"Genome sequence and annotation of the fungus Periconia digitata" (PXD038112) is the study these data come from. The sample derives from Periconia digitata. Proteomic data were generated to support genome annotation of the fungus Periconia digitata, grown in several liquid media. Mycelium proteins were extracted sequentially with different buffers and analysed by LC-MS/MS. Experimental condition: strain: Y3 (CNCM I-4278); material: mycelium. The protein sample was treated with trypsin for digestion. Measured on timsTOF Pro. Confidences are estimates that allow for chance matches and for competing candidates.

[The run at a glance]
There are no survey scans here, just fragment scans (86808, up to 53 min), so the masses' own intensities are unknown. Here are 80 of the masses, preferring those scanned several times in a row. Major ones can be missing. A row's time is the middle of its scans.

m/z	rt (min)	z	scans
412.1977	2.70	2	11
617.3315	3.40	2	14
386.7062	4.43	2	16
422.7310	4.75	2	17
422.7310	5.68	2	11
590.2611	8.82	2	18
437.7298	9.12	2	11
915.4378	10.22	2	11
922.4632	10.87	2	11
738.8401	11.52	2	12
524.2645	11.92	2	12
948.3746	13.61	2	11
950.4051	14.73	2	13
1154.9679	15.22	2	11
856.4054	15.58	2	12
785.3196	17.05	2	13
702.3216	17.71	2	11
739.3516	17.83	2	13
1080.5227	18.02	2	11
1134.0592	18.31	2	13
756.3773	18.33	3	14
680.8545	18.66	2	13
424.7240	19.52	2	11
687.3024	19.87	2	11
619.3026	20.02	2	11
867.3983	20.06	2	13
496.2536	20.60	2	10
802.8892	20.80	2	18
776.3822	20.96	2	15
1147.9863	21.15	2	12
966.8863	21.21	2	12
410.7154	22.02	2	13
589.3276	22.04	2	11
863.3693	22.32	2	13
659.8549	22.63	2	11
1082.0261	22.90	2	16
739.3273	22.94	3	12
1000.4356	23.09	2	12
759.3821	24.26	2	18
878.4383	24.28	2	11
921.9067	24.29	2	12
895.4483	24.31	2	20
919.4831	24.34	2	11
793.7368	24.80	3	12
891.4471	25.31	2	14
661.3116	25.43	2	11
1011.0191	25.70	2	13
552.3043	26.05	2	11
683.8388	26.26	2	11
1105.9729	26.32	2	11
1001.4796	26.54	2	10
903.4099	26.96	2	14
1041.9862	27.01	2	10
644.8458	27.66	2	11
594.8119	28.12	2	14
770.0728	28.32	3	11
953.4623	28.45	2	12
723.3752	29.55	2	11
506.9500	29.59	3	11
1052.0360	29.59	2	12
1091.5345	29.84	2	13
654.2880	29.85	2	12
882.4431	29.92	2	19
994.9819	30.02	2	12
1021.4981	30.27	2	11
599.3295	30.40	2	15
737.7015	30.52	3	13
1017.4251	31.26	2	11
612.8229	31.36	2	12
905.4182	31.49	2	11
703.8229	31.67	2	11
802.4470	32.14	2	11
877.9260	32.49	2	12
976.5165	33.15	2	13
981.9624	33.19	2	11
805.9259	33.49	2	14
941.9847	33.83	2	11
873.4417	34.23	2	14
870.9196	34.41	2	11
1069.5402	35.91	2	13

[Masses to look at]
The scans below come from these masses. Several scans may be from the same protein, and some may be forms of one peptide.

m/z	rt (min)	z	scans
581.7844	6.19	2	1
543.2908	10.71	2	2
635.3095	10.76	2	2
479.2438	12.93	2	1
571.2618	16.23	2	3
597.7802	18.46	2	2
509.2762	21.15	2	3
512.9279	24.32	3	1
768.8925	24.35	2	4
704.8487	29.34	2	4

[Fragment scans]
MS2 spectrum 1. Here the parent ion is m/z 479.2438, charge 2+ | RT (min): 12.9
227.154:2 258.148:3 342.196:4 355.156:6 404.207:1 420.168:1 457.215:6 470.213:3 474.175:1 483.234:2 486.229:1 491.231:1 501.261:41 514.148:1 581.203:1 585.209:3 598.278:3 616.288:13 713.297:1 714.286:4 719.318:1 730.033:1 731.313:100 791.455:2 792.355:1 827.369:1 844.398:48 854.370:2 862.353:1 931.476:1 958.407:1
Best match: LLDDPEQK
Match confidence: very strong, 99%
Alternatives: none in contention
Marked peaks: 404.207 [y3+]; 501.261 [y4+]; 616.288 [y5+]; 731.313 [y6+]; 844.398 [y7+]; 342.196 [b3+]; 598.278 [y5-H2O+]; 713.297 [y6-H2O+]; 714.286 [y6-NH3+]; 827.369 [y7-NH3+]; 355.156 [internal-PEQ]

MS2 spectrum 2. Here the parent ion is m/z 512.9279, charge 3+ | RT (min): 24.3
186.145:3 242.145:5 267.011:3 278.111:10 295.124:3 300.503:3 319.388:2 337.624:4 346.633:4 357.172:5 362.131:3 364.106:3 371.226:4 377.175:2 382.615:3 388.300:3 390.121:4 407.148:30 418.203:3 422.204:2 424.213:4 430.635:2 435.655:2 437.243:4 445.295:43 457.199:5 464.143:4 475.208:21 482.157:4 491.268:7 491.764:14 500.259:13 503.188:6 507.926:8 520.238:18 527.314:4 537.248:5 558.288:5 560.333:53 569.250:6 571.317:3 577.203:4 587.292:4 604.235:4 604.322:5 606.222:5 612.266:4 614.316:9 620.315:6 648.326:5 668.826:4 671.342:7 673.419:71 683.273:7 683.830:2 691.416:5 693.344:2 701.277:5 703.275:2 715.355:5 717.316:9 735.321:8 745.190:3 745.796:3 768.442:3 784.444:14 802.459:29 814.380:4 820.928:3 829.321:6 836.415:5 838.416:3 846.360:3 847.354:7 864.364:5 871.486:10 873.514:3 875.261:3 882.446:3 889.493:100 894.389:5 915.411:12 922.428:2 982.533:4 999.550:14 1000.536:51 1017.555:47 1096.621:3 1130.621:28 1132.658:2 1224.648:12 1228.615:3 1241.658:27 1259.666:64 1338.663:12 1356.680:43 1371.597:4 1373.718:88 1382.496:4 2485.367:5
Best match: YNELQSELDGLKK
Match confidence: very strong, 99%
Alternatives: none in contention
Marked peaks: 560.333 [y5+]; 673.419 [y6+]; 802.459 [y7+]; 889.493 [y8+]; 1017.555 [y9+]; 1130.621 [y10+]; 1259.666 [y11+]; 1373.718 [y12+]; 278.111 [b2+]; 407.148 [b3+]; 520.238 [b4+]; 735.321 [b6+]; 864.364 [b7+]; 784.444 [y7-H2O+]; 871.486 [y8-H2O+]; 999.550 [y9-H2O+]; 1000.536 [y9-NH3+]; 1241.658 [y11-H2O+]; 1356.680 [y12-NH3+]; 390.121 [b3-NH3+]; 717.316 [b6-H2O+]; 846.360 [b7-H2O+]; 847.354 [b7-NH3+]; 357.172 [internal-NEL]

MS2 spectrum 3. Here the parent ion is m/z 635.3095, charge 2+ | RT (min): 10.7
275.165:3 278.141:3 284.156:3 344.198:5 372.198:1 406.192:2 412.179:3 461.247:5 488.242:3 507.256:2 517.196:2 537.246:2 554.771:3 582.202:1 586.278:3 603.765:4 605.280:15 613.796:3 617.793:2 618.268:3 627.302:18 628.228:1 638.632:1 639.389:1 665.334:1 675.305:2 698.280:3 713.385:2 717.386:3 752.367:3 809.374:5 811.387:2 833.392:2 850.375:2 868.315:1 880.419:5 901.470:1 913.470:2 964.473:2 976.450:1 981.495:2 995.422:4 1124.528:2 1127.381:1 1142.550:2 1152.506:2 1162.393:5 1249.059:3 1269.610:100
Best match: KNFAGFDSQQK
Match confidence: strong, 90%
Alternatives: none in contention
Marked peaks: 275.165 [y2+]; 605.280 [y5+]; 752.367 [y6+]; 809.374 [y7+]; 880.419 [y8+]; 461.247 [b4+]; 665.334 [b6+]; 372.198 [b3-H2O+]; 850.375 [b8-NH3+]; 1269.610 [p+]

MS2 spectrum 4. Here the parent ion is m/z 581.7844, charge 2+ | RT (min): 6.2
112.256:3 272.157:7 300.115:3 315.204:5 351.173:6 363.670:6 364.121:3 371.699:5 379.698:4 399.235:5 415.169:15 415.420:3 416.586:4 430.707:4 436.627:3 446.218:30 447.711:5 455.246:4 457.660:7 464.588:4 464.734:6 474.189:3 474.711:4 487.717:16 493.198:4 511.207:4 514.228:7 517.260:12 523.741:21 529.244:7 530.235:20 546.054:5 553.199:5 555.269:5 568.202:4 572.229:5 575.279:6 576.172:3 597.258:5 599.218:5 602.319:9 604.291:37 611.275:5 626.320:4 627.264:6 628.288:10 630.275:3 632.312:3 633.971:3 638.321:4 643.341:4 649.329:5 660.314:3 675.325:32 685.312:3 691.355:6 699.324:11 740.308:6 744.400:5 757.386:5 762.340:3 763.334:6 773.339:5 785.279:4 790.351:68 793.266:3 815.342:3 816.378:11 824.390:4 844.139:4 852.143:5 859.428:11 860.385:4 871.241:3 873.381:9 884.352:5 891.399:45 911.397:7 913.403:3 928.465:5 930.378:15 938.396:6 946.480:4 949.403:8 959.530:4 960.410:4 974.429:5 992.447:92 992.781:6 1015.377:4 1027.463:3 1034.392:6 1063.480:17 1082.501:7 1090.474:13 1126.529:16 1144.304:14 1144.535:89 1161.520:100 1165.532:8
Best match: VATTDASAPDSK
Match confidence: very strong, 99%
Alternatives: none in contention
Marked peaks: 446.218 [y4+]; 517.260 [y5+]; 604.291 [y6+]; 675.325 [y7+]; 790.351 [y8+]; 891.399 [y9+]; 992.447 [y10+]; 1063.480 [y11+]; 272.157 [b3+]; 873.381 [y9-H2O+]; 974.429 [y10-H2O+]; 487.717 [y10-H2O++]; 628.288 [b7-H2O+]; 699.324 [b8-H2O+]; 911.397 [b10-H2O+]; 300.115 [internal-PDS]

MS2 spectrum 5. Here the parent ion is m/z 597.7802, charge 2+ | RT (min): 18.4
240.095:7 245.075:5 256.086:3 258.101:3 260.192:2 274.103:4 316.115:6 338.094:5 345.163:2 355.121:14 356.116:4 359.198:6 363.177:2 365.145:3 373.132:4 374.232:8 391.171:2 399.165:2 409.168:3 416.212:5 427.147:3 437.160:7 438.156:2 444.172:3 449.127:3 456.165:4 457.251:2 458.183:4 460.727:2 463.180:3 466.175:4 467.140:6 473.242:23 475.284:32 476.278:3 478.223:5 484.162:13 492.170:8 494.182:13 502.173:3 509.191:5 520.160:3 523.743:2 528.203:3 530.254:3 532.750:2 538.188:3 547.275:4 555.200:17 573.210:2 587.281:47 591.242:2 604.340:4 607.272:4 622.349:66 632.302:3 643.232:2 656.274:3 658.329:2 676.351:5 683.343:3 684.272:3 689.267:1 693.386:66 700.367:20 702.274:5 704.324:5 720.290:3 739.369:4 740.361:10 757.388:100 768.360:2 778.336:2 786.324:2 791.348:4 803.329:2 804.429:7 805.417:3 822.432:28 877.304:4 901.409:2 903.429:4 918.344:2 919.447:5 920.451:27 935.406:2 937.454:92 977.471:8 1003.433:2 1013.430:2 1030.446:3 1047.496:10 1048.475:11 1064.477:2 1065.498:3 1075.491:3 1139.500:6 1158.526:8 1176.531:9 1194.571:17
Best match: EQDEAFTNLK
Match confidence: very strong, 99%
Alternatives: none in contention
Marked peaks: 260.192 [y2+]; 374.232 [y3+]; 475.284 [y4+]; 622.349 [y5+]; 693.386 [y6+]; 822.432 [y7+]; 937.454 [y8+]; 373.132 [b3+]; 502.173 [b4+]; 573.210 [b5+]; 604.340 [y5-H2O+]; 919.447 [y8-H2O+]; 1047.496 [y9-H2O+]; 1048.475 [y9-NH3+]; 240.095 [b2-H2O+]; 355.121 [b3-H2O+]; 484.162 [b4-H2O+]; 555.200 [b5-H2O+]; 702.274 [b6-H2O+]; 918.344 [b8-NH3+]; 1030.446 [b9-H2O+]; 245.075 [internal-DE]; 444.172 [internal-QDEA]; 463.180 [internal-DEAF]

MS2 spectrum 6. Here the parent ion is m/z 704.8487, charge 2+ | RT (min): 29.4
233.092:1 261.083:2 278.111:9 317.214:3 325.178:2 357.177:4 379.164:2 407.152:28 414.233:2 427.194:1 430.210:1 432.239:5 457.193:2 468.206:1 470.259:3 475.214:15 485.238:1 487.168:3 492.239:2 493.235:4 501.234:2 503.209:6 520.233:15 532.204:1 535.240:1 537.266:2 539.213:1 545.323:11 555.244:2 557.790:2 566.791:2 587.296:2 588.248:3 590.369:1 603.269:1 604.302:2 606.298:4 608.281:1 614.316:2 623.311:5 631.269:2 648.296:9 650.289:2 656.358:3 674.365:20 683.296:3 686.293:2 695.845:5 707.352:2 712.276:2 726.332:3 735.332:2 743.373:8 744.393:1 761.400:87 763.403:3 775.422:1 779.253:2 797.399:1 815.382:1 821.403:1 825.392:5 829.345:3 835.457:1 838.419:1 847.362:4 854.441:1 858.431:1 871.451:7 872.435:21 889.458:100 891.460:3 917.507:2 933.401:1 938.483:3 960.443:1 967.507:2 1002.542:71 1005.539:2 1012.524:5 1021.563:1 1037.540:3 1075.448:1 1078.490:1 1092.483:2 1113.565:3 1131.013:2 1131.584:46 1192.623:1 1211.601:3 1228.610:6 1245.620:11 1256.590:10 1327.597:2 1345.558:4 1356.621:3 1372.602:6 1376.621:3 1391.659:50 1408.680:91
Compared with scan 2, this peptide measures about 128.08 Da lighter. The peaks in common include scan 2's b2+, b3+, b4+ and b6+. Shifted by that mass: scan 2's y7+ to 674.365 (y6+ here), y8+ to 761.400 (y7+ here), y9+ to 889.458 (y8+ here), y10+ to 1002.542 (y9+ here), y11+ to 1131.584 (y10+ here).
Best match: YNELQSELDGLK
Match confidence: very strong, 99%
Alternatives: none in contention
Marked peaks: 317.214 [y3+]; 432.239 [y4+]; 545.323 [y5+]; 674.365 [y6+]; 761.400 [y7+]; 889.458 [y8+]; 1002.542 [y9+]; 1131.584 [y10+]; 1245.620 [y11+]; 623.311 [y11++]; 278.111 [b2+]; 407.152 [b3+]; 520.233 [b4+]; 648.296 [b5+]; 735.332 [b6+]; 1092.483 [b9+]; 414.233 [y4-H2O+]; 656.358 [y6-H2O+]; 743.373 [y7-H2O+]; 871.451 [y8-H2O+]; 872.435 [y8-NH3+]; 1113.565 [y10-H2O+]; 557.790 [y10-NH3++]; 1228.610 [y11-NH3+]; 614.316 [y11-H2O++]; 261.083 [b2-NH3+]; 503.209 [b4-NH3+]; 631.269 [b5-NH3+]; 847.362 [b7-NH3+]; 960.443 [b8-NH3+]; 1075.448 [b9-NH3+]; 379.164 [a3+]; 492.239 [a4+]; 695.845 [p-H2O++]; 1408.680 [p+]

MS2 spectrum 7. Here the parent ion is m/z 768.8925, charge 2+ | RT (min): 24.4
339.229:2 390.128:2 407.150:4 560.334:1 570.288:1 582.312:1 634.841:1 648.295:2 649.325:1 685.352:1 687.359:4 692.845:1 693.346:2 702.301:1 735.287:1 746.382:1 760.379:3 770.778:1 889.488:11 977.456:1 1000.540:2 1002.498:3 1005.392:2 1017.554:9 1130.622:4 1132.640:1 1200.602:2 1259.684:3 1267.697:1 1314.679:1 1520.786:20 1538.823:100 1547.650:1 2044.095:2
Same neutral mass as scan 2, in a different charge state and at about the same time. The peaks in common include that scan's b3+, y5+, y8+, y9+, y10+ and y11+.
Best match: YNELQSELDGLKK
Match confidence: very strong, 99%
Alternatives: none in contention
Marked peaks: 560.334 [y5+]; 889.488 [y8+]; 1017.554 [y9+]; 1130.622 [y10+]; 1259.684 [y11+]; 687.359 [y12++]; 407.150 [b3+]; 648.295 [b5+]; 977.456 [b8+]; 1000.540 [y9-NH3+]; 390.128 [b3-NH3+]; 760.379 [p-NH3++]

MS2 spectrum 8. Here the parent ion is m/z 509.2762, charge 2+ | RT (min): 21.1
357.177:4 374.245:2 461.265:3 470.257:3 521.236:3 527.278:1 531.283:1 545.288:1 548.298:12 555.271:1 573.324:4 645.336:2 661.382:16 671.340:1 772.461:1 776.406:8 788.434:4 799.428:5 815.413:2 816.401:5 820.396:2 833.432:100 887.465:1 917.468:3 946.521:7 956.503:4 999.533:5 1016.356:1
Best match: ALGDISSLNK
Match confidence: very strong, 99%
Alternatives: none in contention
Marked peaks: 374.245 [y3+]; 461.265 [y4+]; 548.298 [y5+]; 661.382 [y6+]; 776.406 [y7+]; 833.432 [y8+]; 946.521 [y9+]; 357.177 [b4+]; 470.257 [b5+]; 531.283 [y5-NH3+]; 815.413 [y8-H2O+]; 816.401 [y8-NH3+]

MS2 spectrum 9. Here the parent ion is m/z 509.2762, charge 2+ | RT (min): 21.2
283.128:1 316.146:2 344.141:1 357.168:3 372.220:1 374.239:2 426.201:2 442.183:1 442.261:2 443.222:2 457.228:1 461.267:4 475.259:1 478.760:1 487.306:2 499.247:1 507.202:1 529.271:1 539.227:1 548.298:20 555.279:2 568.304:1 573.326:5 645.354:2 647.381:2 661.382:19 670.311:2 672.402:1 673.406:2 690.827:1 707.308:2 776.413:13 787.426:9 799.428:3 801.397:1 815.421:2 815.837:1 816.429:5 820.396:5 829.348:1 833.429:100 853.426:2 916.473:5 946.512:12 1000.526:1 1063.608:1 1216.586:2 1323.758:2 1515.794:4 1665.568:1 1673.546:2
Same precursor as scan 8 and at about the same time. The peaks in common include that scan's y3+, y4+, y5+, y6+, y7+, y8+ and y9+.
Best match: ALGDISSLNK
Match confidence: very strong, 99%
Alternatives: none in contention
Marked peaks: 374.239 [y3+]; 461.267 [y4+]; 548.298 [y5+]; 661.382 [y6+]; 776.413 [y7+]; 833.429 [y8+]; 946.512 [y9+]; 815.421 [y8-H2O+]; 853.426 [b9-H2O+]; 316.146 [internal-DIS]

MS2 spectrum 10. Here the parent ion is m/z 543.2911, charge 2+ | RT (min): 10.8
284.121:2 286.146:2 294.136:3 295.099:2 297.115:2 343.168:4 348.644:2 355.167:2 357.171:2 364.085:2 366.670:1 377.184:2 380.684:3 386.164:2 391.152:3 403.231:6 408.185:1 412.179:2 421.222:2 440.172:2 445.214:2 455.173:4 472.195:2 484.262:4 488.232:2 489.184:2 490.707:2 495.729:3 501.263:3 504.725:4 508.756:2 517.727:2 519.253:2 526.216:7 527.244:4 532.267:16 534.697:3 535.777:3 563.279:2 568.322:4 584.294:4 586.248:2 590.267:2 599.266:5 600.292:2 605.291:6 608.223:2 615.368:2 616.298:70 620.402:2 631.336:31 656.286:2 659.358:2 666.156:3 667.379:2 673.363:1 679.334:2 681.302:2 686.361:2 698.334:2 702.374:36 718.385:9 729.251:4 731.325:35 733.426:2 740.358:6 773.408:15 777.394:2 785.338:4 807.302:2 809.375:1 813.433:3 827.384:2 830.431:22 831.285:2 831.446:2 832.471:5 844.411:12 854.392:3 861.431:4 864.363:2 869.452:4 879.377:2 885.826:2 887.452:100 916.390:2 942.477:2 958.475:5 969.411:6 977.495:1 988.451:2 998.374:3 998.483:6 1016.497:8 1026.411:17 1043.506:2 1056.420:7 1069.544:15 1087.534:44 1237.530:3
Against scan 1, this peptide measures about 128.09 Da heavier. Shared peaks include scan 1's y4+, y5+, y6+ and y7+.
Best match: KLLDDPEQK
Match confidence: strong, 85%
Alternatives: none in contention
Marked peaks: 501.263 [y4+]; 616.298 [y5+]; 731.325 [y6+]; 844.411 [y7+]; 599.266 [y5-NH3+]; 827.384 [y7-NH3+]
Likely also present: AEGGAAVEVER (2+, m/z 544.27): 386.164 [b5+]; 403.231 [y3+]; 702.374 [y6+]; 830.431 [y8+]; 887.452 [y9+]; 1016.497 [y10+]

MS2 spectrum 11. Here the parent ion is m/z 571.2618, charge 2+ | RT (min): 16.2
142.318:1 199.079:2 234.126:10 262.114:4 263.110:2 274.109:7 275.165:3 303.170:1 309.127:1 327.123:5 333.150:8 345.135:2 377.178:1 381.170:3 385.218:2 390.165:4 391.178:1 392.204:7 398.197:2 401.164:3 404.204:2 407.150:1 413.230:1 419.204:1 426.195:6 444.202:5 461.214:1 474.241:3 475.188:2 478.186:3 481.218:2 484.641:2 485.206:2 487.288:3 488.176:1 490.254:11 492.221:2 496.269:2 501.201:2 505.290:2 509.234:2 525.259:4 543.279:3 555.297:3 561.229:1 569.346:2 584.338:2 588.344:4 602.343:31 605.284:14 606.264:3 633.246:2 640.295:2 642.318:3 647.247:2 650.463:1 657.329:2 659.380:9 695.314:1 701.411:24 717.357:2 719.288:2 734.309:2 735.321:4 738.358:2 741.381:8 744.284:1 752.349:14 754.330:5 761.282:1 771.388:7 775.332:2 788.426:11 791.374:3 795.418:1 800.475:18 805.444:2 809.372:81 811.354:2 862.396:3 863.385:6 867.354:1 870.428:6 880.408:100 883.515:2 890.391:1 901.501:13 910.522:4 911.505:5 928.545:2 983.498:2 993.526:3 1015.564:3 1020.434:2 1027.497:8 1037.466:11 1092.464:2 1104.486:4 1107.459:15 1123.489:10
Compared with scan 3, this peptide measures about 128.10 Da lighter. Shared peaks include scan 3's y2+, y5+, y6+, y7+ and y8+. Moved by the same mass: scan 3's b4+ to 333.150 (b3+ here).
Best match: NFAGFDSQQK
Match confidence: very strong, 99%
Alternatives: none in contention
Marked peaks: 275.165 [y2+]; 490.254 [y4+]; 605.284 [y5+]; 752.349 [y6+]; 809.372 [y7+]; 880.408 [y8+]; 262.114 [b2+]; 333.150 [b3+]; 867.354 [b8+]; 385.218 [y3-H2O+]; 735.321 [y6-NH3+]; 862.396 [y8-H2O+]; 863.385 [y8-NH3+]; 234.126 [a2+]; 407.150 [internal-GFDS]; 478.186 [internal-FDSQ]

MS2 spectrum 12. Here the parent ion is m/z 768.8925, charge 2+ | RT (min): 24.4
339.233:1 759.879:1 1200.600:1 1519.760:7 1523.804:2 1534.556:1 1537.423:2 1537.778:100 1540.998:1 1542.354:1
Best match: no peptide assigned

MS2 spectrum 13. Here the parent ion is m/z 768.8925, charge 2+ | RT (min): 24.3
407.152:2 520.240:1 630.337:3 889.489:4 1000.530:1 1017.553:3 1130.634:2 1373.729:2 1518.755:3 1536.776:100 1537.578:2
Same precursor as scan 7 and at about the same time. Shared peaks include scan 7's b3+, y8+, y9+ and y10+.
Best match: YNELQSELDGLKK
Match confidence: strong, 90%
Alternatives: none in contention
Marked peaks: 889.489 [y8+]; 1017.553 [y9+]; 1130.634 [y10+]; 630.337 [y11++]; 1373.729 [y12+]; 407.152 [b3+]; 520.240 [b4+]; 1000.530 [y9-NH3+]; 1536.776 [p+]

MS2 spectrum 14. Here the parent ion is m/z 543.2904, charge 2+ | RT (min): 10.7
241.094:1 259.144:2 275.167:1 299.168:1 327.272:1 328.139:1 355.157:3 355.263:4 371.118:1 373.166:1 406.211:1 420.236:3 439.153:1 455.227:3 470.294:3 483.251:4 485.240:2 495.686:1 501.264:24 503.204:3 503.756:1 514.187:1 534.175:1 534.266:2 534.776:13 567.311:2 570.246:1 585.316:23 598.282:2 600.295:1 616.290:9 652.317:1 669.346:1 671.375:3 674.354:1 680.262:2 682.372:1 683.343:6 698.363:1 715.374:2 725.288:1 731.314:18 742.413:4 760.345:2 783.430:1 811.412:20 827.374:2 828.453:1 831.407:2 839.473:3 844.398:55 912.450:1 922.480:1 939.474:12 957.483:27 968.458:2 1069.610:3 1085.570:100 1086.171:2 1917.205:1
The same precursor as scan 10 and at about the same time. Shared peaks include that scan's y4+, y5+, y6+ and y7+.
Best match: KLLDDPEQK
Match confidence: very strong, 99%
Alternatives: none in contention
Marked peaks: 275.167 [y2+]; 501.264 [y4+]; 616.290 [y5+]; 731.314 [y6+]; 844.398 [y7+]; 957.483 [y8+]; 470.294 [b4+]; 585.316 [b5+]; 682.372 [b6+]; 811.412 [b7+]; 406.211 [b7++]; 939.474 [b8+]; 483.251 [y4-H2O+]; 598.282 [y5-H2O+]; 827.374 [y7-NH3+]; 567.311 [b5-H2O+]; 327.272 [a3+]; 534.776 [p-NH3++]; 1085.570 [p+]; 355.157 [internal-PEQ]

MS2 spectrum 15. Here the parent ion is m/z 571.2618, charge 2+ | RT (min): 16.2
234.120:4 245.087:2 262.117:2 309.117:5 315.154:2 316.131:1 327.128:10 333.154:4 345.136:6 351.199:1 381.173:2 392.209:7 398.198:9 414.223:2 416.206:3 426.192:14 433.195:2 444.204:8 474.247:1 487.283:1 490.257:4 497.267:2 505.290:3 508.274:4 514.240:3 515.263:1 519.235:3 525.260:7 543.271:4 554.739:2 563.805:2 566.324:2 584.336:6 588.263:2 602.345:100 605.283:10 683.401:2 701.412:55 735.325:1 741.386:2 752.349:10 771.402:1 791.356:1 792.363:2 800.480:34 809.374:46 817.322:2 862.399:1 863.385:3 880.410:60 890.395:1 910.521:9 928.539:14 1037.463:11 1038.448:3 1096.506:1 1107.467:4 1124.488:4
Same precursor as scan 11 and at about the same time. Shared peaks include that scan's b2+, b3+, y4+, y5+, y6+, y7+ and y8+.
Best match: NFAGFDSQQK
Match confidence: very strong, 99%
Alternatives: none in contention
Marked peaks: 490.257 [y4+]; 605.283 [y5+]; 752.349 [y6+]; 809.374 [y7+]; 880.410 [y8+]; 514.240 [y9++]; 262.117 [b2+]; 333.154 [b3+]; 588.263 [y5-NH3+]; 735.325 [y6-NH3+]; 791.356 [y7-H2O+]; 862.399 [y8-H2O+]; 863.385 [y8-NH3+]; 245.087 [b2-NH3+]; 316.131 [b3-NH3+]; 519.235 [b5-H2O+]; 234.120 [a2+]

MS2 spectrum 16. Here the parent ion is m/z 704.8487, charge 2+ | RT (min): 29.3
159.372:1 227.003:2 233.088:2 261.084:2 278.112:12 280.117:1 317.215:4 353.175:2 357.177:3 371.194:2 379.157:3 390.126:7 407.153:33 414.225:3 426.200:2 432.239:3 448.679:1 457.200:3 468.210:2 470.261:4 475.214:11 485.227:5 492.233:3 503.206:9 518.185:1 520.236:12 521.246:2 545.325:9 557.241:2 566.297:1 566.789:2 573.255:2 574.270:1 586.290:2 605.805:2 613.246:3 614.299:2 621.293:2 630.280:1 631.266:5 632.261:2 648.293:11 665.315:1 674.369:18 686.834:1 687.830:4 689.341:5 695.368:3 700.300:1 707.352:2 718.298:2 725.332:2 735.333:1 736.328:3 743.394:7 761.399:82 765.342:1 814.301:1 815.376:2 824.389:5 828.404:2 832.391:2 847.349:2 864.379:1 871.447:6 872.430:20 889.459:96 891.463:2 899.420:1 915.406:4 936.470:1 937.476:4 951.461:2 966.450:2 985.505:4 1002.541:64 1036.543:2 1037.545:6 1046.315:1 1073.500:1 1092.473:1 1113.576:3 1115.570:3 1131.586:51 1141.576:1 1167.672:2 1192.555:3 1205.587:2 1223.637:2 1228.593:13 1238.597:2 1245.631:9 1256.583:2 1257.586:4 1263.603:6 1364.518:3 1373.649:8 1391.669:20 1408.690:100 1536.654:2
The same precursor as scan 6 and at about the same time. The peaks in common include scan 6's y4+, y5+, y6+, y7+, y8+, y9+, y10+ and y11+.
Best match: YNELQSELDGLK
Match confidence: very strong, 99%
Alternatives: none in contention
Marked peaks: 317.215 [y3+]; 432.239 [y4+]; 545.325 [y5+]; 674.369 [y6+]; 761.399 [y7+]; 889.459 [y8+]; 1002.541 [y9+]; 1131.586 [y10+]; 566.297 [y10++]; 1245.631 [y11+]; 278.112 [b2+]; 407.153 [b3+]; 520.236 [b4+]; 648.293 [b5+]; 735.333 [b6+]; 864.379 [b7+]; 1092.473 [b9+]; 414.225 [y4-H2O+]; 743.394 [y7-H2O+]; 871.447 [y8-H2O+]; 872.430 [y8-NH3+]; 985.505 [y9-NH3+]; 1113.576 [y10-H2O+]; 1228.593 [y11-NH3+]; 261.084 [b2-NH3+]; 390.126 [b3-NH3+]; 503.206 [b4-NH3+]; 630.280 [b5-H2O+]; 631.266 [b5-NH3+]; 718.298 [b6-NH3+]; 847.349 [b7-NH3+]; 379.157 [a3+]; 1408.690 [p+]; 357.177 [internal-NEL]

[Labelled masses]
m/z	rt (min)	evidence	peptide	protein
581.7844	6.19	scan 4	VATTDASAPDSK	Nuclear segregation protein (A0A9W4UHY6)
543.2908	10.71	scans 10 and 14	KLLDDPEQK	Nuclear segregation protein (A0A9W4UHY6)
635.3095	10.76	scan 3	KNFAGFDSQQK	Nuclear segregation protein (A0A9W4UHY6)
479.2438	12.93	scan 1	LLDDPEQK	Nuclear segregation protein (A0A9W4UHY6)
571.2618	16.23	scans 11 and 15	NFAGFDSQQK	Nuclear segregation protein (A0A9W4UHY6)
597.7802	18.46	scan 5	EQDEAFTNLK	Nuclear segregation protein (A0A9W4UHY6)
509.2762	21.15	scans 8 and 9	ALGDISSLNK	Nuclear segregation protein (A0A9W4UHY6)
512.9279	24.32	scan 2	YNELQSELDGLKK	Nuclear segregation protein (A0A9W4UHY6)
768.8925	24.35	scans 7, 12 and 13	YNELQSELDGLKK	Nuclear segregation protein (A0A9W4UHY6)
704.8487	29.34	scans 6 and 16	YNELQSELDGLK	Nuclear segregation protein (A0A9W4UHY6)

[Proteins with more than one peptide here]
- Scans 1, 2, 3, 4, 5, 6, 7, 8, 9, 10, 11, 13, 14, 15 and 16: 9 peptides of Nuclear segregation protein (PDIGIT_LOCUS7696, A0A9W4UHY6). These scans cover residues 9-20, 156-165, 168-178, 192-200 and 206-228 of its 503 residues.